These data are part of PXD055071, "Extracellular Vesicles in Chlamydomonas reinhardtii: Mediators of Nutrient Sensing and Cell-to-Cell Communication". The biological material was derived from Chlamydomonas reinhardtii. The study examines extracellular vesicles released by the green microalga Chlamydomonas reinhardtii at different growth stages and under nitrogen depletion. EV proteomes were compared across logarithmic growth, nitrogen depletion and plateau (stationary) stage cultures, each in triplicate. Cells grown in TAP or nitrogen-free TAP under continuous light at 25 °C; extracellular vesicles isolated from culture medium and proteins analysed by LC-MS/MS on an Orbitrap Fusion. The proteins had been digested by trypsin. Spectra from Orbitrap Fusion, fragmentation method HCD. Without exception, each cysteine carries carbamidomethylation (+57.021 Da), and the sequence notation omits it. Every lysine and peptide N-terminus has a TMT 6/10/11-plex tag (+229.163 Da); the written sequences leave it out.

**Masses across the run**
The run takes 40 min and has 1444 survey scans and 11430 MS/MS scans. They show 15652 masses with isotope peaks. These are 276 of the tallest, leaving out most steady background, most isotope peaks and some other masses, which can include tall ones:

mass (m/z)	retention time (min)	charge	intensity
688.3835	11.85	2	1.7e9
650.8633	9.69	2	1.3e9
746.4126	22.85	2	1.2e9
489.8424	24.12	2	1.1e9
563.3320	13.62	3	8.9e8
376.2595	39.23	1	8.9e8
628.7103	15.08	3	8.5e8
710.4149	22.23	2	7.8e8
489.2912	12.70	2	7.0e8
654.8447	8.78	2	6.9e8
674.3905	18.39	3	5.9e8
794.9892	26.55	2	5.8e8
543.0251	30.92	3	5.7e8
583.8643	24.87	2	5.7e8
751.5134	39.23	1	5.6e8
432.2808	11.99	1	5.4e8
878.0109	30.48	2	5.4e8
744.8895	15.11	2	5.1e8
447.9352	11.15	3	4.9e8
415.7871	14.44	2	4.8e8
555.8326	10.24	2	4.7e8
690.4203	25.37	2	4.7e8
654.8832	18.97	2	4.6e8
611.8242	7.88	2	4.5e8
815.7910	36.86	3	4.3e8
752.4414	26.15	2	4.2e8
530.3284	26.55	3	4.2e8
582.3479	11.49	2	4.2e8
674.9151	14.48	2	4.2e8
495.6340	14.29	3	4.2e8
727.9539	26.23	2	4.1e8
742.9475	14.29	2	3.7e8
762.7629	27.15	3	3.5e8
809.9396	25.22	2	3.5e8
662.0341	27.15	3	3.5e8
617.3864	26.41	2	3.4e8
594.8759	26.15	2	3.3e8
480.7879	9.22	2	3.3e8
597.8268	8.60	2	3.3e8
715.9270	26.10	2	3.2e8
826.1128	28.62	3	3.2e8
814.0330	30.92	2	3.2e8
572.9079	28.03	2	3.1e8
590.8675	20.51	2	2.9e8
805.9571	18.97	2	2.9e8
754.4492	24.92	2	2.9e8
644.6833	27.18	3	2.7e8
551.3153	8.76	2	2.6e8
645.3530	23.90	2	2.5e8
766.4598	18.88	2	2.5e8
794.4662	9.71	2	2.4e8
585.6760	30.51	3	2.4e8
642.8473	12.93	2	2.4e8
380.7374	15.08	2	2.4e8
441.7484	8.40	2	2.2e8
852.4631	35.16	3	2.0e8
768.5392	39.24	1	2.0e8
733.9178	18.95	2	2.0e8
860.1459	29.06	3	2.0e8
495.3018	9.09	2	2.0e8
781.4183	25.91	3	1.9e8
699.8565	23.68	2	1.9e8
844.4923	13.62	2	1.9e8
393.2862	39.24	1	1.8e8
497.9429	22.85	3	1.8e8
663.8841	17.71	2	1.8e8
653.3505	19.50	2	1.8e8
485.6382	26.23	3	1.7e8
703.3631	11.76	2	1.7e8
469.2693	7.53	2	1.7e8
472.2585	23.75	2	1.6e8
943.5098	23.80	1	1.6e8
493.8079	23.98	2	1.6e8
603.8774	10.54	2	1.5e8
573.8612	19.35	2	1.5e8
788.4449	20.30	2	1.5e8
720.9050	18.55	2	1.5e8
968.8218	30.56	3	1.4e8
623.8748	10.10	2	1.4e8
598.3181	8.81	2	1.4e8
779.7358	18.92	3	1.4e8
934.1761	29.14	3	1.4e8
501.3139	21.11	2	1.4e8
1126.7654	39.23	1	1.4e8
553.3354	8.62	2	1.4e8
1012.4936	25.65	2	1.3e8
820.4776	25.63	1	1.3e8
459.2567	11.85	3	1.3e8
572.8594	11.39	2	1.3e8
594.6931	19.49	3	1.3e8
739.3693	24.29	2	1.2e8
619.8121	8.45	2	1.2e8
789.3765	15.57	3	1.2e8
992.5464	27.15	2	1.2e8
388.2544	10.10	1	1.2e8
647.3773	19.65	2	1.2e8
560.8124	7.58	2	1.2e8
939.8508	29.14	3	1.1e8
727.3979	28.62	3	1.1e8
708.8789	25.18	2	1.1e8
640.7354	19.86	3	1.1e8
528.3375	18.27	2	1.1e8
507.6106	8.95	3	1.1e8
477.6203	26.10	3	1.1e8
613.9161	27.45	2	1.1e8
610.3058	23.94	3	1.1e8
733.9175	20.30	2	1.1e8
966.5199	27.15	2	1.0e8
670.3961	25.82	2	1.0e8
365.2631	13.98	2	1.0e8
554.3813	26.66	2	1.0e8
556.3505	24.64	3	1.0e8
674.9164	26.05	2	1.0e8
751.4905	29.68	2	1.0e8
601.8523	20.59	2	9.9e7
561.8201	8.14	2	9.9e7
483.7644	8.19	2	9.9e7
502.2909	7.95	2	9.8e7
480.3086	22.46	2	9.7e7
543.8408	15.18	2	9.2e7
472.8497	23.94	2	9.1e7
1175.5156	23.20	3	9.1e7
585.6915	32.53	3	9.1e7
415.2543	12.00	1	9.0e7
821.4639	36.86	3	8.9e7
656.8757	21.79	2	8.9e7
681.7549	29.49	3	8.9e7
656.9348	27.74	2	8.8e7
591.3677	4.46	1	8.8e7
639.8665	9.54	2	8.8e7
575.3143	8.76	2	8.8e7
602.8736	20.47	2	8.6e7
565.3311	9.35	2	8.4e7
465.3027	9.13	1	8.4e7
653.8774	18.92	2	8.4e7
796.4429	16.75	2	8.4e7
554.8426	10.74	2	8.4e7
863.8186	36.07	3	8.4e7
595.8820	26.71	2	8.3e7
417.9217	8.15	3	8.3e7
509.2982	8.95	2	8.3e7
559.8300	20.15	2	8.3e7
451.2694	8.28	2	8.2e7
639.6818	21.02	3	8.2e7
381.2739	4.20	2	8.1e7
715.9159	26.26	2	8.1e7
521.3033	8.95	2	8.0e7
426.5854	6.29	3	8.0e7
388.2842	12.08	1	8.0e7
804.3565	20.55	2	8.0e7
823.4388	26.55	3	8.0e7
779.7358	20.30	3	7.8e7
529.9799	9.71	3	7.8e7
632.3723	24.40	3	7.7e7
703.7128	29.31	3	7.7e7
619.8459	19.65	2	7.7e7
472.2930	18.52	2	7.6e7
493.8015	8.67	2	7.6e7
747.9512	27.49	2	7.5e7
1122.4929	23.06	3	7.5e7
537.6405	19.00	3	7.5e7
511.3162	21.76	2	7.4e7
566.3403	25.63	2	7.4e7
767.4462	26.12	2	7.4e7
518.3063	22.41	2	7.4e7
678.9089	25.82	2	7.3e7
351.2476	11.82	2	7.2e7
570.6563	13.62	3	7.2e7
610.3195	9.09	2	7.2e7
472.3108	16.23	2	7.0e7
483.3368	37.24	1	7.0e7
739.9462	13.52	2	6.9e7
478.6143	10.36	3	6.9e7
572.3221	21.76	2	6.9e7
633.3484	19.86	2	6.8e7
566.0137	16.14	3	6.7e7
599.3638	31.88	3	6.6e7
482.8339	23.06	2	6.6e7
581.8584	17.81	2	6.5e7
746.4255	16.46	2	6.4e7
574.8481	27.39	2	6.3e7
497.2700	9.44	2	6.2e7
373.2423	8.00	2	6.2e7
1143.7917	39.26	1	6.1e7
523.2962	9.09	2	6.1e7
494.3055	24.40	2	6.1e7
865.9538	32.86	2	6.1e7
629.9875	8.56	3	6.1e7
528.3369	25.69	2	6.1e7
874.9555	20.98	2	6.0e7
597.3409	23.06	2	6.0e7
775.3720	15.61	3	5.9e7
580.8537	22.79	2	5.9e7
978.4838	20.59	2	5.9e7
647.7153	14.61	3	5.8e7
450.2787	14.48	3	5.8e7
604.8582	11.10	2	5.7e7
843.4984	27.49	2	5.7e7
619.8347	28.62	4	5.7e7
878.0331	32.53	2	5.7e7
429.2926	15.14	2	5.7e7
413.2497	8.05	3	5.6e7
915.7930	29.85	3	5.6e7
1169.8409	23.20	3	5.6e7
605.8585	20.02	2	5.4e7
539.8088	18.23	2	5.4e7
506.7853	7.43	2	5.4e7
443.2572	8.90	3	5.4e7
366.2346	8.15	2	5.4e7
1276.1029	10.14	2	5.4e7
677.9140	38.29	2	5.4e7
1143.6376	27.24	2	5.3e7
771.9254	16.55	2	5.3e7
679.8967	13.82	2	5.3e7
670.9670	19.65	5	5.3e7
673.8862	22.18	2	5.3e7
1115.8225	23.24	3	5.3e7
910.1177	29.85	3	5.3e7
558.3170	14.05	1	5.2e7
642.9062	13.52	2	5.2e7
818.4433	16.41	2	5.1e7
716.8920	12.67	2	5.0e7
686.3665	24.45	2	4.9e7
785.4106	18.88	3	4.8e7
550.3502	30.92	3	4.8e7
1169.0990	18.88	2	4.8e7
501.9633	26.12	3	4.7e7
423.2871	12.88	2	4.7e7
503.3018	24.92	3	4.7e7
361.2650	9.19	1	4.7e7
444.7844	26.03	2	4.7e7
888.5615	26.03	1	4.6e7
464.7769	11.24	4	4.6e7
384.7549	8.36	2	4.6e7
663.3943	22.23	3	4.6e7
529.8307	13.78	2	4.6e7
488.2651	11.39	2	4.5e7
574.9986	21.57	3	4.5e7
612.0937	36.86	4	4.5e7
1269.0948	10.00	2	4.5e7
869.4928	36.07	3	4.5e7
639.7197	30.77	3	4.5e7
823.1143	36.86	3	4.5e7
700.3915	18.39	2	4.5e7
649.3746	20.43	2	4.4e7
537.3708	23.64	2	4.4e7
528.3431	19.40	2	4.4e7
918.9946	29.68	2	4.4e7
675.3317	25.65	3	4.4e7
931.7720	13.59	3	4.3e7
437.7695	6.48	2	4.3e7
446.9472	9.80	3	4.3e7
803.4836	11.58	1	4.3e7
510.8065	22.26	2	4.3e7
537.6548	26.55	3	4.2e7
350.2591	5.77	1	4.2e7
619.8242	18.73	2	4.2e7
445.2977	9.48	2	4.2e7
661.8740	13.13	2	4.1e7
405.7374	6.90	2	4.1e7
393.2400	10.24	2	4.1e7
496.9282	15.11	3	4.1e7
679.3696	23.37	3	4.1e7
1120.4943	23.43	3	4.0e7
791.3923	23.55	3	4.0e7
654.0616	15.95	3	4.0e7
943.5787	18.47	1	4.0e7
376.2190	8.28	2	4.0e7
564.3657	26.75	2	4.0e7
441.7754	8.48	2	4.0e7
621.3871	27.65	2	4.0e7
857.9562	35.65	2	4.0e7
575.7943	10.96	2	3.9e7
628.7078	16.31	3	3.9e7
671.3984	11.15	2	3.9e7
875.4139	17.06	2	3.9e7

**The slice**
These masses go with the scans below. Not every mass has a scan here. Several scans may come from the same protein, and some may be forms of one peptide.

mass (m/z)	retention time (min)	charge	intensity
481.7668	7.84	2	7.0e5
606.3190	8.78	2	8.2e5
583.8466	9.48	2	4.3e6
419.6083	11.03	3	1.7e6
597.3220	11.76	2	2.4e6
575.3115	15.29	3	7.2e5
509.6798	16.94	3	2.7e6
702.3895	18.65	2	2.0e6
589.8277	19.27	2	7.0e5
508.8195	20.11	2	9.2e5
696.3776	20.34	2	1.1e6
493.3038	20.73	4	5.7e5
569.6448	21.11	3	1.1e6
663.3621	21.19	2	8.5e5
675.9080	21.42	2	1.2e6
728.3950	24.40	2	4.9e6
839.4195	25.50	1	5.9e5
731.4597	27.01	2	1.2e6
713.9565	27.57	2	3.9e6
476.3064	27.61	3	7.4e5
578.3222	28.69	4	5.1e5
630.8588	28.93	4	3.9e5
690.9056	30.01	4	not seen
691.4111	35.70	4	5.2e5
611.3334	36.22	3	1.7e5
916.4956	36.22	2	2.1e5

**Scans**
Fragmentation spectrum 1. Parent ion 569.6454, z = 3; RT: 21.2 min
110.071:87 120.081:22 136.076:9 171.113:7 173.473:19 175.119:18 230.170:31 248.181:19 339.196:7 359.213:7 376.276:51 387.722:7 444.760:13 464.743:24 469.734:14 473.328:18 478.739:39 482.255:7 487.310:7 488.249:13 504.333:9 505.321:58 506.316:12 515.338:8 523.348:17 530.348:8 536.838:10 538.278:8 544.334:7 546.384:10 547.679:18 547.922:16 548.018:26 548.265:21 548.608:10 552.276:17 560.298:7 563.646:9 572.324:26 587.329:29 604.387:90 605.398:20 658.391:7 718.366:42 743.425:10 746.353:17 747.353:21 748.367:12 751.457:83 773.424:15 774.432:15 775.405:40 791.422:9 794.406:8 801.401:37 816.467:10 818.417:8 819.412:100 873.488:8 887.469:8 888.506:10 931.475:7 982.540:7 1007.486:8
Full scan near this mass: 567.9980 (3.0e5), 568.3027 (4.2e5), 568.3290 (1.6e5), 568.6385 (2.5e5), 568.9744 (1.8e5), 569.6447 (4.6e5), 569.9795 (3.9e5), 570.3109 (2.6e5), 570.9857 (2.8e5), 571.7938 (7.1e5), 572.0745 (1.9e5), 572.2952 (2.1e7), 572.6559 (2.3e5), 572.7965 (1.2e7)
Peak annotations:
imm(H): 110.071
imm(F): 120.081
intact tag: 230.170
b1: 359.213
y1: 376.276
y5^2+: 444.760
b6-H2O^2+: 469.734
b6^2+: 478.739
y2-H2O: 487.310
y2: 505.321
b7^2+: 552.276
parent-H2O^3+: 563.646
b3: 587.329
y3: 604.387
b4: 718.366
y4: 751.457
a5: 791.422
b5-H2O: 801.401
b5: 819.412
Leading candidate: EEVMTHFVEK
Reliability: very strong, 99%

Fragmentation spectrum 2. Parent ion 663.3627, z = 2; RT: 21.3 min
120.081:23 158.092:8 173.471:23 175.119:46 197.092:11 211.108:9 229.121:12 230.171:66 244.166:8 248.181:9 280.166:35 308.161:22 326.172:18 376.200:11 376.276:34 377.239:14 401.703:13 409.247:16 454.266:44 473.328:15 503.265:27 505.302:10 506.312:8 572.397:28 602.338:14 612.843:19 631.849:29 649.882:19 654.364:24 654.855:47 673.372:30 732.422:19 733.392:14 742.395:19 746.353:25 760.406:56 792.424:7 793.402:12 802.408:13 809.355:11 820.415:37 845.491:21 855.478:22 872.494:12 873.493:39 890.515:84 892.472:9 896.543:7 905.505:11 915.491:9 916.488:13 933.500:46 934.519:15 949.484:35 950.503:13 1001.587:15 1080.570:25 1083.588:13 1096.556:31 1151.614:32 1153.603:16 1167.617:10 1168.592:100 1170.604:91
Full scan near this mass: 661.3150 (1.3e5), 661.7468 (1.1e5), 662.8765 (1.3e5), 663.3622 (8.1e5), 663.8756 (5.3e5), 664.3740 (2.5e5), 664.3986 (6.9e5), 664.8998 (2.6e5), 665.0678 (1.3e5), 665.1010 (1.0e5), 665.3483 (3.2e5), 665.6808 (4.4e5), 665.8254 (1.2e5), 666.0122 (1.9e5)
Peak annotations:
imm(F): 120.081
y1-NH3: 158.092
y1: 175.119
intact tag: 230.171
y3-NH3: 376.200
b1: 377.239
b2: 505.302
y4: 506.312
parent-H2O^2+: 654.364
parent-NH3^2+: 654.855
b4: 733.392
a5: 792.424
b5-H2O: 802.408
b5: 820.415
a6: 905.505
b6-H2O: 915.491
b6-NH3: 916.488
b6: 933.500
y8: 949.484
b7: 1080.570
b8: 1151.614
Leading candidate: FQNNSLFAR
Reliability: very strong, 99%

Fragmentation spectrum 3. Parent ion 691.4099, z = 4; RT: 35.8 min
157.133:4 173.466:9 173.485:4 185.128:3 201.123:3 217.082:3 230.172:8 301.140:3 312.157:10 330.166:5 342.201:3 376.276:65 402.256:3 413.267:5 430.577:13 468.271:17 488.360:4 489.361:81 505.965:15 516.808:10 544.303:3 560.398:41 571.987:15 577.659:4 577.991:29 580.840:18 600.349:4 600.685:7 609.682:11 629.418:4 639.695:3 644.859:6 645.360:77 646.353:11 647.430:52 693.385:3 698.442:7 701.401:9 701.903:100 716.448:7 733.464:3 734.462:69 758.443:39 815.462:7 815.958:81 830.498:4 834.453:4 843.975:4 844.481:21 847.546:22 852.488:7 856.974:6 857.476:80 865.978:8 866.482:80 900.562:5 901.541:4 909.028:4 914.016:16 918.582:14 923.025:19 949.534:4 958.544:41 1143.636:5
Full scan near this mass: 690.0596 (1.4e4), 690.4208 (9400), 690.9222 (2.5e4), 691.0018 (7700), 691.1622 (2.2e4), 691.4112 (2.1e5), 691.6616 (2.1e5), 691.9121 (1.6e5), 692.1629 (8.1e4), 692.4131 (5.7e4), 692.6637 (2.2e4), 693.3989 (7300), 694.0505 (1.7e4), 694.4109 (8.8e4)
Peak annotations:
int. LA-CO: 157.133
int. LA: 185.128
int. LS: 201.123
int. DT: 217.082
intact tag: 230.172
int. LDT-H2O: 312.157
int. LDT: 330.166
int. LLD: 342.201
y1: 376.276
b3^2+: 402.256
y2: 489.361
b6^2+: 516.808
y3: 560.398
b7^2+: 580.840
y4-H2O: 629.418
b8^2+: 645.360
y4: 647.430
b9-NH3^2+: 693.385
b9^2+: 701.903
y5-H2O: 716.448
y5: 734.462
b10^2+: 758.443
b11^2+: 815.958
y6: 847.546
b12-H2O^2+: 857.476
b12^2+: 866.482
b13-H2O^2+: 914.016
y7: 918.582
b13^2+: 923.025
b14-H2O^2+: 949.534
b14^2+: 958.544
b7-NH3: 1143.636
Leading candidate: TKDTGAQELLDTLALSSAIK
Reliability: very strong, 99%

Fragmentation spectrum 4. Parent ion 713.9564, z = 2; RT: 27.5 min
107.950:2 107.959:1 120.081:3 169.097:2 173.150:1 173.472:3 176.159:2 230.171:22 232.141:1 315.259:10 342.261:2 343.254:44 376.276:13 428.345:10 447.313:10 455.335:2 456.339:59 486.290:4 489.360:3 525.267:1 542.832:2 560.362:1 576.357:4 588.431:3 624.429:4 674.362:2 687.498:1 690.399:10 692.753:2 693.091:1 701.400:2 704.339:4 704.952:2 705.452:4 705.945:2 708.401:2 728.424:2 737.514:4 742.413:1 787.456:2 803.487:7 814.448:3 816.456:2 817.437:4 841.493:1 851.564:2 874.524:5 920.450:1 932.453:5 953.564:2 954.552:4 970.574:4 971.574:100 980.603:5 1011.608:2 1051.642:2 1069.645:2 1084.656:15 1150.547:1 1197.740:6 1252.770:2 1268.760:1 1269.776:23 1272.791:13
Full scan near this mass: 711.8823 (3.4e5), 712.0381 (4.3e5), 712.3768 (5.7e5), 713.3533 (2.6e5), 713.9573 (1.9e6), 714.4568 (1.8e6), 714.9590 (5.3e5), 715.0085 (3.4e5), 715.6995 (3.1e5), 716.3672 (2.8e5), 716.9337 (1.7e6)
Peak annotations:
int. PA: 169.097
intact tag: 230.171
a1: 315.259
b1: 343.254
y1: 376.276
a2: 428.345
y2: 447.313
b2: 456.339
y7^2+: 486.290
int. PALNE: 525.267
y8^2+: 542.832
y3: 576.357
b4: 624.429
y4: 690.399
parent-H2O^2+: 704.952
b5: 737.514
y5: 803.487
b6: 851.564
y6: 874.524
y7-H2O: 953.564
y7-NH3: 954.552
y7: 971.574
b7: 980.603
b8: 1051.642
y8: 1084.656
Leading candidate: LIPALNEAK
Reliability: very strong, 99%

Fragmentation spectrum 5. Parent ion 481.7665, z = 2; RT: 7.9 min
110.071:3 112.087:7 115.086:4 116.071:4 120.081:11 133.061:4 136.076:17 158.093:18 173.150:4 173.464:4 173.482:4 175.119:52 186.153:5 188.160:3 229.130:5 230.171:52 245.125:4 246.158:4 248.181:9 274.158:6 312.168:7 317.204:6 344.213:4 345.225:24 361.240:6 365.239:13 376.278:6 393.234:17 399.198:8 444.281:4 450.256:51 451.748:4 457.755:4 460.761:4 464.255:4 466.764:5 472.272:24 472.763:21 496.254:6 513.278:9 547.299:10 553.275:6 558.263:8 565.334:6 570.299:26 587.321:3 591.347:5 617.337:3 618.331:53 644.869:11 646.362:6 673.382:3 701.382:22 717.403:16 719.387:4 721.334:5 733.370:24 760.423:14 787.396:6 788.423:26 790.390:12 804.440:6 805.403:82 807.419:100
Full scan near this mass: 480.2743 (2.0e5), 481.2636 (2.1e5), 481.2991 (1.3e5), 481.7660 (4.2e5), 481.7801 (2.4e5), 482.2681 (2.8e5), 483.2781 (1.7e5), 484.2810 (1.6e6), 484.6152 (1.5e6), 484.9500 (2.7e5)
Peak annotations:
imm(R-NH3): 112.087
imm(Y): 136.076
y1-NH3: 158.093
y1: 175.119
intact tag: 230.171
y2-NH3: 245.125
a1: 365.239
b1: 393.234
y4-NH3: 399.198
b2: 450.256
parent-H2O^2+: 472.763
y5-NH3: 496.254
y5: 513.278
y6-NH3: 553.275
y6: 570.299
b5: 701.382
Leading candidate: YGPPGSR
Reliability: very strong, 98%

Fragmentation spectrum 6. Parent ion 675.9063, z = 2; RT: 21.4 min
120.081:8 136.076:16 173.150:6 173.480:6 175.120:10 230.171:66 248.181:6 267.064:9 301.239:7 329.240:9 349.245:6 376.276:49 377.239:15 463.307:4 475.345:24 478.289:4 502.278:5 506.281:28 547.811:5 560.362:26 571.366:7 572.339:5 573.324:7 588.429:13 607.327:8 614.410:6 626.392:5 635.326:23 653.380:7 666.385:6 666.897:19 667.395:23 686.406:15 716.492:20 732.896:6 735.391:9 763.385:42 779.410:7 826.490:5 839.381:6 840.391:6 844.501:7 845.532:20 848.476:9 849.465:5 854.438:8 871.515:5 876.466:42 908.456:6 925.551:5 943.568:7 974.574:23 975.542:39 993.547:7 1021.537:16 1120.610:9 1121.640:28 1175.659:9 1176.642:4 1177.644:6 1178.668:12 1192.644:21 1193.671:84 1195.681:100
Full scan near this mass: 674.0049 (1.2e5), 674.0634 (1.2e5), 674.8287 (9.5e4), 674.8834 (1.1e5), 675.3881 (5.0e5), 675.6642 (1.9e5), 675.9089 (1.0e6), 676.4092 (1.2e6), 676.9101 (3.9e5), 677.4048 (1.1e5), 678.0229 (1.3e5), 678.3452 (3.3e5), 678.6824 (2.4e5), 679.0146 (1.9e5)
Peak annotations:
imm(F): 120.081
intact tag: 230.171
a1: 349.245
y1: 376.276
b1: 377.239
y2: 475.345
a2: 478.289
b2: 506.281
y3: 588.429
a3: 607.327
b3: 635.326
parent-H2O^2+: 666.897
parent-NH3^2+: 667.395
y4: 716.492
a4: 735.391
b4: 763.385
y5: 845.532
a5: 848.476
b5: 876.466
y6: 974.574
b6: 975.542
Leading candidate: FEEQIVK
Reliability: very strong, 99%

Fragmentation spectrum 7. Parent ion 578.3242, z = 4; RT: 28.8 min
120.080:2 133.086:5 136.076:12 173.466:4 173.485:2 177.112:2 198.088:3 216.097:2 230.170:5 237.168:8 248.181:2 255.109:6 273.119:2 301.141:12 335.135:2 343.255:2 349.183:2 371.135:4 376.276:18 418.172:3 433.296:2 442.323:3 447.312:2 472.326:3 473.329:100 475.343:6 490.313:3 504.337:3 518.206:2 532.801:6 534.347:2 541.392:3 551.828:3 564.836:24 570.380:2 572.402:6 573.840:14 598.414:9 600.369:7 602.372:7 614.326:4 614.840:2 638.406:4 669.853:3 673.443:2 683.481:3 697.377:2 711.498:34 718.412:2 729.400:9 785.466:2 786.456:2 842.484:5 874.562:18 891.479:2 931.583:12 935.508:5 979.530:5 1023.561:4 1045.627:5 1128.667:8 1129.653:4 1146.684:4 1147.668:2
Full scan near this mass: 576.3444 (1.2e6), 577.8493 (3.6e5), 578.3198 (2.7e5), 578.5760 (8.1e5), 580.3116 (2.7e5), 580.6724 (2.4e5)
Peak annotations:
imm(Y): 136.076
intact tag: 230.170
y1: 376.276
y7^2+: 532.801
y3: 602.372
y9-NH3^2+: 669.853
b4: 729.400
b5: 842.484
Leading candidate: ELQELIQYPVEHPEK
Reliability: weak, 55%
Could also be: ELQELIQYPVEHEPK [very weak, 30%]
These differ by one swap of neighbours.

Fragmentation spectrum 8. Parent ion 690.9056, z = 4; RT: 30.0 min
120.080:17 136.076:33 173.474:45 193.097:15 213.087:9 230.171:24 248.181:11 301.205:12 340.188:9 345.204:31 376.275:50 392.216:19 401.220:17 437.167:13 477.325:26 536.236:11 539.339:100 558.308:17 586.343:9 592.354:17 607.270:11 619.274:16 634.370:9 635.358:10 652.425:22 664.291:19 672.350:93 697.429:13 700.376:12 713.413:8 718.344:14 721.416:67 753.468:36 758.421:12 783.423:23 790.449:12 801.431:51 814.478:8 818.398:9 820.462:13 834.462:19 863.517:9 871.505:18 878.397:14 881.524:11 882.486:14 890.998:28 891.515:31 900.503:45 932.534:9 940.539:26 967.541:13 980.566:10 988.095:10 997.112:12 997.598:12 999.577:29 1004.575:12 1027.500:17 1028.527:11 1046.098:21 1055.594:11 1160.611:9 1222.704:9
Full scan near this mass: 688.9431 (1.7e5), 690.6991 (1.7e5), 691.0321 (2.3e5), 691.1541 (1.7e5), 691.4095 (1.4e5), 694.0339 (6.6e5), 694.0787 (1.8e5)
Peak annotations:
imm(F): 120.080
imm(Y): 136.076
intact tag: 230.171
b1: 301.205
int. PEL: 340.188
y1: 376.275
y2: 539.339
b3: 558.308
y3: 652.425
b4: 672.350
b9^2+: 721.416
y4: 753.468
b11^2+: 834.462
y5-H2O: 863.517
y5: 881.524
b12-NH3^2+: 882.486
b12^2+: 890.998
b13^2+: 940.539
y13-NH3^2+: 988.095
b14^2+: 1004.575
b15-H2O^2+: 1046.098
y8: 1222.704
Leading candidate: AQENPPAFKPELVQTIYK
Reliability: very strong, 99%

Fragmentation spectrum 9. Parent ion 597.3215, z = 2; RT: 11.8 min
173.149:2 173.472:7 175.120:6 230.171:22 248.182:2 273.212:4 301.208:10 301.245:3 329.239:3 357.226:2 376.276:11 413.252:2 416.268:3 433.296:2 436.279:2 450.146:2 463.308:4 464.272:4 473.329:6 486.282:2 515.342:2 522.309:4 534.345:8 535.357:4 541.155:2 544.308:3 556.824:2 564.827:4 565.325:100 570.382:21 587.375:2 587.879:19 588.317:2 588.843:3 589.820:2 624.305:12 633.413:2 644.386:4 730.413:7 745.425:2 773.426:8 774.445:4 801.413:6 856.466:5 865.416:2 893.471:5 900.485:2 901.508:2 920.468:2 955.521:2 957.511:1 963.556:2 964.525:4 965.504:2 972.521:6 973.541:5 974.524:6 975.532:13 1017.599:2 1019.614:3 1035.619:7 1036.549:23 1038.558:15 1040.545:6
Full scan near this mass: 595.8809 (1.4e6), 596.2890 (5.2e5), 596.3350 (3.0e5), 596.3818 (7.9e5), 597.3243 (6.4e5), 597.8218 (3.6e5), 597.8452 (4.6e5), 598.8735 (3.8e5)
Peak annotations:
y1: 175.120
intact tag: 230.171
a1: 301.245
b1: 329.239
y3-CH4SO: 357.226
b2: 416.268
b3: 515.342
parent-CH4SO^2+: 565.325
parent-H2O^2+: 588.317
b4: 644.386
b5: 773.426
y7-CH4SO: 801.413
b6-CH4SO: 856.466
y7: 865.416
b6: 920.468
Leading candidate: VSVEEM[Oxidation]VR
Reliability: strong, 90%

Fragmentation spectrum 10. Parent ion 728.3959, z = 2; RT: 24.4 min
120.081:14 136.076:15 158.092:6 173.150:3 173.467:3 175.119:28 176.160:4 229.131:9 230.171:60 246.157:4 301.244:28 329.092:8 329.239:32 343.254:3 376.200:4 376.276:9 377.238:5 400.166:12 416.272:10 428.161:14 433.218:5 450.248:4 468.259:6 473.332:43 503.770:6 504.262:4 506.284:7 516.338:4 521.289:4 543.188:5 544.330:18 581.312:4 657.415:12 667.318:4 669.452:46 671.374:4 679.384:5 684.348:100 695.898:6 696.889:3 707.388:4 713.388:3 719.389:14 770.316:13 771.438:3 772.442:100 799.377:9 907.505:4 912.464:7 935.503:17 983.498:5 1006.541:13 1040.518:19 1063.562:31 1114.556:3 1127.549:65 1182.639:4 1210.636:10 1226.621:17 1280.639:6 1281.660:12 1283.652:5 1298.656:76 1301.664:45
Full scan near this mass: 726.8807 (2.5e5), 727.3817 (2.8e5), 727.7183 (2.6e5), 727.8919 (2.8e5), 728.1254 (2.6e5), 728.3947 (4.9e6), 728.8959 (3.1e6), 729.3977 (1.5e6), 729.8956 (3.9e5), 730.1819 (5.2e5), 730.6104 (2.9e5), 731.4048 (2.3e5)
Peak annotations:
imm(F): 120.081
imm(Y): 136.076
y1-NH3: 158.092
y1: 175.119
y2-NH3: 229.131
intact tag: 230.171
y2: 246.157
a1: 301.244
b1: 329.239
y3-NH3: 376.200
b2: 416.272
y4-NH3: 433.218
y4: 450.248
y5-NH3: 504.262
a4: 516.338
y5: 521.289
b4: 544.330
b5: 657.415
y6-NH3: 667.318
y6: 684.348
parent-H2O^2+: 719.389
b6: 772.442
y7: 799.377
a7: 907.505
y8: 912.464
b7: 935.503
y9: 983.498
b8: 1006.541
y10: 1040.518
b9: 1063.562
y11: 1127.549
a10: 1182.639
b10: 1210.636
b11: 1281.660
Leading candidate: VSGALDYAGFAR
Reliability: very strong, 99%

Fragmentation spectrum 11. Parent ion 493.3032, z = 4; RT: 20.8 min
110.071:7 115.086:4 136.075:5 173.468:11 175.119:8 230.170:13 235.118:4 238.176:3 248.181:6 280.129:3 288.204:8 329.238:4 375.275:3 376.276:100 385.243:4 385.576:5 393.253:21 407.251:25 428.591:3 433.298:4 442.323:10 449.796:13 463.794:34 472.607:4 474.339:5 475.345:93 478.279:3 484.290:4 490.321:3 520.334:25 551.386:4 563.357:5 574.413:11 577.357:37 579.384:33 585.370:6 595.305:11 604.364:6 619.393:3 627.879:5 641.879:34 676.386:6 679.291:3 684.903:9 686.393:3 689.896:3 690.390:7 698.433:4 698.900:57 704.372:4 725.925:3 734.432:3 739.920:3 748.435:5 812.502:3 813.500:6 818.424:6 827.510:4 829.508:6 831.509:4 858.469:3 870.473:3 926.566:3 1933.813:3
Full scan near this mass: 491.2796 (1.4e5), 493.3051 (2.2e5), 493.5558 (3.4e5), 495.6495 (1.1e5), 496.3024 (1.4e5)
Peak annotations:
imm(H): 110.071
intact tag: 230.170
int. HP: 235.118
y2^2+: 238.176
b1: 329.238
y1: 376.276
b8^3+: 385.243
b8^3+ iso1: 385.576
b5^2+: 407.251
b2: 442.323
b6^2+: 463.794
y2: 475.345
int. HLLN: 478.279
b7^2+: 520.334
a3: 551.386
y3: 574.413
b8^2+: 577.357
b3: 579.384
b9^2+: 641.879
b10-H2O^2+: 689.896
b10-NH3^2+: 690.390
b10^2+: 698.900
int. PHLLNE: 704.372
b11-NH3^2+: 739.920
b11^2+: 748.435
b5: 813.500
Leading candidate: VLHPHLLNENVVK
Reliability: very strong, 99%

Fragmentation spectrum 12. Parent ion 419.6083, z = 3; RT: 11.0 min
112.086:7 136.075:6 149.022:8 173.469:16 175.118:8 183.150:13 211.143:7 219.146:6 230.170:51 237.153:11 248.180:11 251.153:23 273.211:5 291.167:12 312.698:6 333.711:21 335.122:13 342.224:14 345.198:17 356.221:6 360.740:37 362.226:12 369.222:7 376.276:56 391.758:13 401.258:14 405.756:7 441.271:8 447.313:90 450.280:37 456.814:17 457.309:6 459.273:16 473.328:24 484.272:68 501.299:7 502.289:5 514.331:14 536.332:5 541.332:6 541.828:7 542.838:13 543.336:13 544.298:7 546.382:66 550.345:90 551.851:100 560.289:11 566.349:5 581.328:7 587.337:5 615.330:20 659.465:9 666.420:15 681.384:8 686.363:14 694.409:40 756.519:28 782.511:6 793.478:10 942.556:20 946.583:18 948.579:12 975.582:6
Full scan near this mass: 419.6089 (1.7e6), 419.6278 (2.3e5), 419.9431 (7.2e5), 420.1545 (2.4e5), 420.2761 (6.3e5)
Peak annotations:
imm(R-NH3): 112.086
intact tag: 230.170
b2^2+: 251.153
b3-NH3^2+: 291.167
b1: 345.198
b4^2+: 356.221
y1: 376.276
b5^2+: 405.756
b6^2+: 441.271
y2: 447.313
y6^2+: 456.814
b2-NH3: 484.272
b2: 501.299
y3: 546.382
b3-NH3: 581.328
y4: 659.465
b4-NH3: 694.409
y5: 756.519
b5-NH3: 793.478
Leading candidate: DRPIVAK
Reliability: very strong, 99%

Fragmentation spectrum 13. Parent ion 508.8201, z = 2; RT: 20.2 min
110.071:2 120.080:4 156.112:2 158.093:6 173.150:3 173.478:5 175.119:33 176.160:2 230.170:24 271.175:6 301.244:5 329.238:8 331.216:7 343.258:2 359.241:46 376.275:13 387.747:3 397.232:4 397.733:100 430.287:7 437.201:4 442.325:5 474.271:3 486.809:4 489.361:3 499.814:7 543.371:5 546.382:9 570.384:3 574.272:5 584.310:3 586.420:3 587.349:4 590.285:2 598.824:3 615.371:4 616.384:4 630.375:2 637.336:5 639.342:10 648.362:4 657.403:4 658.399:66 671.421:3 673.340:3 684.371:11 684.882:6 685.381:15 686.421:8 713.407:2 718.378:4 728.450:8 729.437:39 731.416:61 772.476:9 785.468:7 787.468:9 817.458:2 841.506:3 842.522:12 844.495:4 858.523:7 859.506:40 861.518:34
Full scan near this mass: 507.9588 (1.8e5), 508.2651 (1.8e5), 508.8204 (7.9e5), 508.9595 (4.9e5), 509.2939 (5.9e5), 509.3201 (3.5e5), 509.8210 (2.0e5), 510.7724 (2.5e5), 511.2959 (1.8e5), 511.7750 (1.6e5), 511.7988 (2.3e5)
Peak annotations:
y1-NH3: 158.093
y1: 175.119
intact tag: 230.170
y2-NH3: 271.175
b1: 331.216
y3: 359.241
b2: 430.287
y4: 474.271
parent-H2O^2+: 499.814
b3: 543.371
y5: 587.349
b4: 658.399
y6: 686.421
b5: 729.437
b6: 842.522
Leading candidate: TVLDAIR
Reliability: very strong, 98%

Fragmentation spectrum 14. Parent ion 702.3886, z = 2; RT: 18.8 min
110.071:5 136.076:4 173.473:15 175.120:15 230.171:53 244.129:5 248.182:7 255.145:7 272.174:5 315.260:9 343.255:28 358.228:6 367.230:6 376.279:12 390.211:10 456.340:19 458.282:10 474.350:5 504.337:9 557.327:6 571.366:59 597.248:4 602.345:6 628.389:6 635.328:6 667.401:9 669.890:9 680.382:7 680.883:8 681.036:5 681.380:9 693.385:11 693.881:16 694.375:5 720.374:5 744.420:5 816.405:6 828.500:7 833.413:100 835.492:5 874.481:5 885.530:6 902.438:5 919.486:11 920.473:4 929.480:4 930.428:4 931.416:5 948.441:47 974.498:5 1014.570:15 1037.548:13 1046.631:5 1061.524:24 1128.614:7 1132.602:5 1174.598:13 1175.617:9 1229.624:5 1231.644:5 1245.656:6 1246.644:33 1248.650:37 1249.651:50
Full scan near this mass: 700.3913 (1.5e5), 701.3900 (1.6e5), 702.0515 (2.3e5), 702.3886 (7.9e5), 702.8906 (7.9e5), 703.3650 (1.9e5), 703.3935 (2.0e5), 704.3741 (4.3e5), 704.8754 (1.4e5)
Peak annotations:
y1: 175.120
intact tag: 230.171
a1: 315.260
b1: 343.255
y3: 390.211
b2: 456.340
b3: 571.366
b4: 628.389
parent-H2O^2+: 693.385
parent-NH3^2+: 693.881
b6: 828.500
y8: 833.413
b7: 885.530
y9-H2O: 930.428
y9-NH3: 931.416
y9: 948.441
b8: 1014.570
y10: 1061.524
b9: 1128.614
Leading candidate: LIN[Deamidated]GLSGENTR
Reliability: very strong, 99%

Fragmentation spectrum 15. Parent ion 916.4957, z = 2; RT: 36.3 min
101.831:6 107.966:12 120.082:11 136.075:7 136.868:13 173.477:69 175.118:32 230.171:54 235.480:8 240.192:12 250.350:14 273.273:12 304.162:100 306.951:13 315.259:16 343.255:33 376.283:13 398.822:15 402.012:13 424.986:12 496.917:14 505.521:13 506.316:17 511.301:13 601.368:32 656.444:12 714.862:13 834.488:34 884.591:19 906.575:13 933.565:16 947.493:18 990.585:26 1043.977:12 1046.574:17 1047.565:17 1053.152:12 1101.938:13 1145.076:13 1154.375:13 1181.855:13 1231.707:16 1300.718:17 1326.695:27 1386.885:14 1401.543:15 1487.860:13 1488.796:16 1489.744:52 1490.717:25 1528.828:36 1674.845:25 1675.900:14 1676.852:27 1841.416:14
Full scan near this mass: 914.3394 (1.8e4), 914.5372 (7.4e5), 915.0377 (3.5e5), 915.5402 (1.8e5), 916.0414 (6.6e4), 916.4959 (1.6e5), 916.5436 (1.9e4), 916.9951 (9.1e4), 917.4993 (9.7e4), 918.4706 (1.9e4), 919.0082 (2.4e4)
Peak annotations:
imm(F): 120.082
imm(Y): 136.075
y1: 175.118
intact tag: 230.171
y2: 304.162
a1: 315.259
b1: 343.255
b2: 506.316
b6: 834.488
b7: 933.565
b8: 990.585
b10: 1300.718
y13: 1489.744
b12: 1528.828
Leading candidate: LYGGTLVGYFLDER
Reliability: very strong, 99%

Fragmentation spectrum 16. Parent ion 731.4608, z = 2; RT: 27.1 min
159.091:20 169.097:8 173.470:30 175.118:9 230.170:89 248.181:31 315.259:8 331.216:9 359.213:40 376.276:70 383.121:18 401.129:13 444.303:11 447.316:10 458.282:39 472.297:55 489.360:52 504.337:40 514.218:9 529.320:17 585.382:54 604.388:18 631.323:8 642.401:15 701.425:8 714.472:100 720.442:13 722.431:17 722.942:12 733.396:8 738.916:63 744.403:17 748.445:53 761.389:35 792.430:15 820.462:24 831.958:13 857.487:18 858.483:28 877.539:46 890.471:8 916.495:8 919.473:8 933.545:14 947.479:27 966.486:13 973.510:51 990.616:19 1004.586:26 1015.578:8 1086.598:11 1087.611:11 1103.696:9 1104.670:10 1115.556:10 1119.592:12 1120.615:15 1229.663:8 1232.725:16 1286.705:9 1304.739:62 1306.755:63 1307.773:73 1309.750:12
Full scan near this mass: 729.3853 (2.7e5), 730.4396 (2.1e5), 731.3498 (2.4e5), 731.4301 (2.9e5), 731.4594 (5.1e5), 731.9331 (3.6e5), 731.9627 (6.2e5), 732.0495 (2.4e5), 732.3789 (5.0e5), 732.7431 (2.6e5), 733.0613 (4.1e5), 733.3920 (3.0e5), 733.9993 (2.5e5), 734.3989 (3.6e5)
Peak annotations:
intact tag: 230.170
a1: 331.216
b1: 359.213
y1: 376.276
a2: 444.303
y2: 447.316
b2: 472.297
y3: 504.337
b3: 585.382
y5: 714.472
parent-NH3^2+: 722.942
b4: 748.445
y6: 877.539
y7: 990.616
y8: 1103.696
Leading candidate: EIIYPLGAK
Reliability: very strong, 99%

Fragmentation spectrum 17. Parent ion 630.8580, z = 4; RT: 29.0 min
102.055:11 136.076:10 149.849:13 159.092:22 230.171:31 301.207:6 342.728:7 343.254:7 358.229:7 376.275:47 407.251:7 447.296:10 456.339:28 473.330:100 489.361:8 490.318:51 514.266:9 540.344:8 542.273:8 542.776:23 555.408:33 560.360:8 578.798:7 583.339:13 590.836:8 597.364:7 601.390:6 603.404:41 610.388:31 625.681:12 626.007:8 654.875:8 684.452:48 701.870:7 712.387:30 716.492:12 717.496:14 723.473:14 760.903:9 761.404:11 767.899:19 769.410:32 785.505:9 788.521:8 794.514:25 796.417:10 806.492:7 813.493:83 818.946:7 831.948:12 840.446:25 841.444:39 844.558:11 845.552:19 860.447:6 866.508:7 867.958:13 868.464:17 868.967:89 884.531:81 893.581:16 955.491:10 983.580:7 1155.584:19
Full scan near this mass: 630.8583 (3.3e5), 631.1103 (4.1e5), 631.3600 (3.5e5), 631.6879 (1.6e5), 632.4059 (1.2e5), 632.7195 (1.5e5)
Peak annotations:
imm(E): 102.055
intact tag: 230.171
b1: 343.254
y1: 376.275
y6^2+: 447.296
b2: 456.339
y2: 473.330
y8^2+: 540.344
b3: 555.408
y9^2+: 597.364
y3: 610.388
y10^2+: 654.875
b4: 684.452
y11^2+: 712.387
y4: 723.473
y12-NH3^2+: 760.903
y12-NH3^2+ iso1: 761.404
y12^2+: 769.410
y5: 794.514
b5: 813.493
y13^2+: 818.946
b6-H2O: 866.508
b6: 884.531
y6: 893.581
Leading candidate: LIVEEAVNDDNSVVALHPK
Reliability: very strong, 99%

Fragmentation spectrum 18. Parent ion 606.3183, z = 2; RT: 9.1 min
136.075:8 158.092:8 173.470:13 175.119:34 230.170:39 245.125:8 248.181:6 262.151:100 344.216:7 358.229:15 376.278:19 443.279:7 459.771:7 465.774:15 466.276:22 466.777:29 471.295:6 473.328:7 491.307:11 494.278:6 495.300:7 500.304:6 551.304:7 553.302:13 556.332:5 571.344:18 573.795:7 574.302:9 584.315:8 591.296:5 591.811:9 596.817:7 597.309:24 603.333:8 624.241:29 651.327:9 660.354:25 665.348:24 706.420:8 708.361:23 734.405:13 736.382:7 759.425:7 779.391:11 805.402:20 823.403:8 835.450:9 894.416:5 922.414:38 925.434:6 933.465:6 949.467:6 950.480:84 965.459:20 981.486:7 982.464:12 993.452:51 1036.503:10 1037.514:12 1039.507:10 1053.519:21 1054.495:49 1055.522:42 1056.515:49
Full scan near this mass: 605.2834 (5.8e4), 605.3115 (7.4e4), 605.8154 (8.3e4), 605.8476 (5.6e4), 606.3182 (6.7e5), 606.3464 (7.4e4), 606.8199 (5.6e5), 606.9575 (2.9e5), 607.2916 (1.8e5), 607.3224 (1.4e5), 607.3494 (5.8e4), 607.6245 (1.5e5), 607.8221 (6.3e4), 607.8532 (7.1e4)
Peak annotations:
imm(Y): 136.075
y1-NH3: 158.092
y1: 175.119
intact tag: 230.170
y2-NH3: 245.125
y2: 262.151
b2: 344.216
b3: 443.279
b4: 500.304
b5: 571.344
parent-H2O^2+: 597.309
b6: 734.405
b7: 835.450
y9: 925.434
b8: 950.480
b9: 1037.514
Leading candidate: GGVGAYTDSR
Reliability: very strong, 99%

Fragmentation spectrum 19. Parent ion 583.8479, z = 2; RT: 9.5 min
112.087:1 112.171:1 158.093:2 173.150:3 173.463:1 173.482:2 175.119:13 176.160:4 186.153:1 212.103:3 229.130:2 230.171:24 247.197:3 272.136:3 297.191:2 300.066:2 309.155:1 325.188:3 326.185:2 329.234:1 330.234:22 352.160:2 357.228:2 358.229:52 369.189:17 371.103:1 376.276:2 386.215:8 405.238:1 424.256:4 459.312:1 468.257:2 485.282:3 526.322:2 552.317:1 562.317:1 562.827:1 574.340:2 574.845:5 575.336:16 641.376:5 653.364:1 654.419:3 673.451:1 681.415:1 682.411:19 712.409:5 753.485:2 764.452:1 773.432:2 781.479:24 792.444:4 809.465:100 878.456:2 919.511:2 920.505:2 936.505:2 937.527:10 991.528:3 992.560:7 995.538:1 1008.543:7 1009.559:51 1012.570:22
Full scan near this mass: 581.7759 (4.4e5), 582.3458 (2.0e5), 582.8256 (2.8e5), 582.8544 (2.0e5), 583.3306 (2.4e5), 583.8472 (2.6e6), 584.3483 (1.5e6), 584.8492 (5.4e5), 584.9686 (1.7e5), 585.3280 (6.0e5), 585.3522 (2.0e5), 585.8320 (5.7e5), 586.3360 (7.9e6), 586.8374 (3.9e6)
Peak annotations:
imm(R-NH3): 112.087
y1-NH3: 158.093
y1: 175.119
int. PN: 212.103
intact tag: 230.171
y2-NH3: 272.136
int. PAGV: 325.188
a1: 330.234
b1: 358.229
y3-NH3: 369.189
y3: 386.215
y8^2+: 405.238
int. PAGVV: 424.256
y4-NH3: 468.257
y4: 485.282
b3: 526.322
parent-H2O^2+: 574.845
parent-NH3^2+: 575.336
y6: 641.376
a5: 654.419
b5: 682.411
y7: 712.409
a6: 753.485
b6-NH3: 764.452
b6: 781.479
y8-NH3: 792.444
y8: 809.465
Leading candidate: QPAGVVPNR
Reliability: very strong, 99%

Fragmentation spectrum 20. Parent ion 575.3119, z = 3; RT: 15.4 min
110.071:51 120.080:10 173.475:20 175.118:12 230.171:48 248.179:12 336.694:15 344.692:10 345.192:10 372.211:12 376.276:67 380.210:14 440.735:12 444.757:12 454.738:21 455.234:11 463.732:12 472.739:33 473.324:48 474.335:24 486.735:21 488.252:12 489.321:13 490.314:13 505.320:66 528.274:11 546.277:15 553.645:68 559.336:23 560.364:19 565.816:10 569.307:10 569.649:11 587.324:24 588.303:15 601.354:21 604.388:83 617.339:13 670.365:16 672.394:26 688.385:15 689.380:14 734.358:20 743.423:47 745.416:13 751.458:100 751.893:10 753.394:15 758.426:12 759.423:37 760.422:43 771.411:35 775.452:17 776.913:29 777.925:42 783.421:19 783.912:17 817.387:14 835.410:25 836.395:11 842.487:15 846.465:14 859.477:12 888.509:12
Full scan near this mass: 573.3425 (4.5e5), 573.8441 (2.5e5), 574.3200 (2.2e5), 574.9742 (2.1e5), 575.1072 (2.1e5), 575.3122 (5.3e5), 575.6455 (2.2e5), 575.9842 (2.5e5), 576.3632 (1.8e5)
Peak annotations:
imm(H): 110.071
imm(F): 120.080
intact tag: 230.171
y1: 376.276
y5^2+: 444.757
b6^2+: 486.735
b2: 488.252
y2: 505.320
parent-CH4SO^3+: 553.645
a3: 559.336
parent-NH3^3+: 569.307
b3: 587.324
y3: 604.388
b4-CH4SO: 670.365
b4: 734.358
y4: 751.458
b5-CH4SO: 771.411
b5-H2O: 817.387
b5: 835.410
y5: 888.509
Leading candidate: EEVM[Oxidation]THFVEK as its M+1 isotope
Reliability: very strong, 99%

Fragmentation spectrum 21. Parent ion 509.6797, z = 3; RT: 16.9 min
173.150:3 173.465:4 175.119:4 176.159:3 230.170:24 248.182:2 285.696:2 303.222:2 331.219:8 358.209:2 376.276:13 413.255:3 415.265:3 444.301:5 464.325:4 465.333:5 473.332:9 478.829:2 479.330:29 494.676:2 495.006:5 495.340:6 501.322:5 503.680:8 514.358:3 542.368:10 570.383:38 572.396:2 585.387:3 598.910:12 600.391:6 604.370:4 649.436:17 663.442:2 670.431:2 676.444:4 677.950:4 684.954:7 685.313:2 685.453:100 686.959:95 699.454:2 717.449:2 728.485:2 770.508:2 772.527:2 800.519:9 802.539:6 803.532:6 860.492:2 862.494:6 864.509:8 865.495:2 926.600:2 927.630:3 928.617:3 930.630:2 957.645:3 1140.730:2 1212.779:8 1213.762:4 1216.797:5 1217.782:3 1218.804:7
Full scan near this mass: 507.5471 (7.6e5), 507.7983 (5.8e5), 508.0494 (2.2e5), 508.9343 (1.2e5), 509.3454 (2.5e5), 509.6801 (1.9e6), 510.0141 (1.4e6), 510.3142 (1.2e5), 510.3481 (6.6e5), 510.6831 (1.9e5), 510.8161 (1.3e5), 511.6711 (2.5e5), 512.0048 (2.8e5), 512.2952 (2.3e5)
Peak annotations:
intact tag: 230.170
y3^2+: 285.696
a1: 303.222
b1: 331.219
y1: 376.276
b2: 444.301
y4^2+: 464.325
y2: 473.332
b5^2+: 479.330
b3: 501.322
parent-H2O^3+: 503.680
int. GVK: 514.358
y6^2+: 542.368
y3: 570.383
a4: 572.396
y7^2+: 598.910
b4: 600.391
y4: 927.630
b5: 957.645
Leading candidate: TIGVKPPK
Reliability: very strong, 99%

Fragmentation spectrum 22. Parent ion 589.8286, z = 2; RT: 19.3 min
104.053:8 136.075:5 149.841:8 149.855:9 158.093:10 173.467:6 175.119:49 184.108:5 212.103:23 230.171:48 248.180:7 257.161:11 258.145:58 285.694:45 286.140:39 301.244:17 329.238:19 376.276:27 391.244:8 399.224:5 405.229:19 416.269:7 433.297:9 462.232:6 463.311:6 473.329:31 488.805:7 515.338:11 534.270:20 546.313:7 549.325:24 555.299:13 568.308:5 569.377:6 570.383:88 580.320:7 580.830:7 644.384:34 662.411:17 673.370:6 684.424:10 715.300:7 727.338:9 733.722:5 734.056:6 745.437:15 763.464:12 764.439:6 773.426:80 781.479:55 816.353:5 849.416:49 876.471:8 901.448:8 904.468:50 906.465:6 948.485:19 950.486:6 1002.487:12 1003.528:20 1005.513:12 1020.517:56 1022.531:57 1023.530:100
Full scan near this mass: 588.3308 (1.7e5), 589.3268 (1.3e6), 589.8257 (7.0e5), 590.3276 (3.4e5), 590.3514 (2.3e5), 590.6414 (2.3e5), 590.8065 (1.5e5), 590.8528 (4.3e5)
Peak annotations:
imm(M): 104.053
y1-NH3: 158.093
y1: 175.119
intact tag: 230.171
y2-NH3: 257.161
a1: 301.244
b1: 329.238
y3: 405.229
b2: 416.269
b3: 515.338
y4: 534.270
parent-H2O^2+: 580.320
b4: 644.384
b5: 773.426
y7: 849.416
a6: 876.471
b6: 904.468
b7: 1003.528
Leading candidate: VSVEEMVR as its M+1 isotope
Reliability: very strong, 99%

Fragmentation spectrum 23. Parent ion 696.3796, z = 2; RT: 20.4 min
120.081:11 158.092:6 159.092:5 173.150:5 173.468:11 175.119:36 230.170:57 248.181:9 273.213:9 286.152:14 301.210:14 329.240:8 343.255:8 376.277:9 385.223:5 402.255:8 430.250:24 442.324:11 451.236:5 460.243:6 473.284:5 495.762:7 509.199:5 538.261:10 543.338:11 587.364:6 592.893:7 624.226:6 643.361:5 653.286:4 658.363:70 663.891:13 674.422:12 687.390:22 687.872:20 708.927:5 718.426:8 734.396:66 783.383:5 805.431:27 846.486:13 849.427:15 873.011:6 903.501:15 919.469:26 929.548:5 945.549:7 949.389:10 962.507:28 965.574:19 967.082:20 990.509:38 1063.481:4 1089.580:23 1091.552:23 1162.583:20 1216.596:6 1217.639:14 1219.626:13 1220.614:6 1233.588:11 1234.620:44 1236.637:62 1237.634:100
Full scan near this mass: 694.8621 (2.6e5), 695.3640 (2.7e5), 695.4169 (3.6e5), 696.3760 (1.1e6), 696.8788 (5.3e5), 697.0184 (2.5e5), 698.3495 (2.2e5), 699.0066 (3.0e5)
Peak annotations:
imm(F): 120.081
y1-NH3: 158.092
y1: 175.119
intact tag: 230.170
a1: 273.213
y2-NH3: 286.152
b1: 301.210
y3-NH3: 385.223
a2: 402.255
b2: 430.250
y4: 473.284
b3: 543.338
b4: 658.363
parent-NH3^2+: 687.872
y6: 734.396
b5: 805.431
y7: 849.427
b6: 919.469
y8: 962.507
b7: 990.509
b8: 1089.580
y9: 1091.552
b9: 1217.639
Leading candidate: AELDFNAVQR
Reliability: very strong, 99%

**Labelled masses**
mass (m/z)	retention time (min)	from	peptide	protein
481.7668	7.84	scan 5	YGPPGSR	ODA4
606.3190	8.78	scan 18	GGVGAYTDSR	Aminotransferase class I/classII large domain-containing protein (A8HZZ4)
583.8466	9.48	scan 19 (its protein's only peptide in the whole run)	QPAGVVPNR	Uncharacterized protein (A0A2K3DGU2) (rests on one peptide)
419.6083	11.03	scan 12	DRPIVAK	ODA4
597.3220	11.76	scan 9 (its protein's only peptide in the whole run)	VSVEEM[Oxidation]VR	Peptidase C1A papain C-terminal domain-containing protein (A0A2K3CNP0) (rests on one peptide)
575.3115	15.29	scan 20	EEVM[Oxidation]THFVEK as its M+1 isotope	Aminotransferase class I/classII large domain-containing protein (A8HZZ4)
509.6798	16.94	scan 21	TIGVKPPK	Uncharacterized protein (A8HW56)
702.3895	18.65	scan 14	LIN[Deamidated]GLSGENTR	ODA4
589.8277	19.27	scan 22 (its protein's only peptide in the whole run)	VSVEEMVR as its M+1 isotope	Peptidase C1A papain C-terminal domain-containing protein (A0A2K3CNP0) (rests on one peptide)
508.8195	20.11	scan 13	TVLDAIR	ODA4
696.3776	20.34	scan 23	AELDFNAVQR	phosphoribosylformylglycinamidine synthase (A8J3Y6)
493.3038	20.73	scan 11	VLHPHLLNENVVK	Aminotransferase class I/classII large domain-containing protein (A8HZZ4)
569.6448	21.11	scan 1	EEVMTHFVEK	Aminotransferase class I/classII large domain-containing protein (A8HZZ4)
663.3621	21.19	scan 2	FQNNSLFAR	ODA4
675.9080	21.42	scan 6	FEEQIVK	ODA4
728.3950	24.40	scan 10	VSGALDYAGFAR	Uncharacterized protein (A0A2K3CS97)
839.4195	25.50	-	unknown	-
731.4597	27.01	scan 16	EIIYPLGAK	phosphoribosylformylglycinamidine synthase (A8J3Y6)
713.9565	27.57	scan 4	LIPALNEAK	Uncharacterized protein (A0A2K3CS97)
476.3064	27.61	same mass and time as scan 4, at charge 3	LIPALNEAK	Uncharacterized protein (A0A2K3CS97)
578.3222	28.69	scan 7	ELQELIQYPVEHPEK (uncertain)	Uncharacterized protein (A8HW56), if the peptide is right
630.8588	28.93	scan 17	LIVEEAVNDDNSVVALHPK	Uncharacterized protein (A8HW56)
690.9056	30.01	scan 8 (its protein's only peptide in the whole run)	AQENPPAFKPELVQTIYK	Intron-binding protein aquarius (A0A2K3DR41) (rests on one peptide)
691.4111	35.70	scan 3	TKDTGAQELLDTLALSSAIK	Uncharacterized protein (A0A2K3CS97)
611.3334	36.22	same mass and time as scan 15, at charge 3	LYGGTLVGYFLDER	Aminotransferase class I/classII large domain-containing protein (A8HZZ4)
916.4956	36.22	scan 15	LYGGTLVGYFLDER	Aminotransferase class I/classII large domain-containing protein (A8HZZ4)

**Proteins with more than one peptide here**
- Scans 1, 11, 15, 18 and 20: 4 peptides of Aminotransferase class I/classII large domain-containing protein (CHLRE_10g451950v5, A8HZZ4). These scans cover residues 53-65, 146-155, 222-235 and 499-508 of its 521 residues.
- Scans 2, 5, 6, 12, 13 and 14: 6 peptides of Dynein beta chain, flagellar outer arm (ODA4, Q39565). These scans cover residues 412-420, 572-578, 1062-1068, 1990-1996, 2584-2590 and 3405-3415 of its 4568 residues.
- Scans 3, 4 and 10: 3 peptides of Uncharacterized protein (CHLRE_16g695050v5, A0A2K3CS97). These scans cover residues 378-389, 467-486 and 570-578 of its 734 residues.
- Scans 16 and 23: 2 peptides of phosphoribosylformylglycinamidine synthase (CHLRE_08g364800v5, A8J3Y6). These scans cover residues 557-566 and 608-616 of its 1403 residues.
- Scans 17 and 21: 2 peptides of Uncharacterized protein (CHLRE_06g269950v5, A8HW56). These scans cover residues 34-52 and 239-246 of its 817 residues. Scan 7 may belong here too.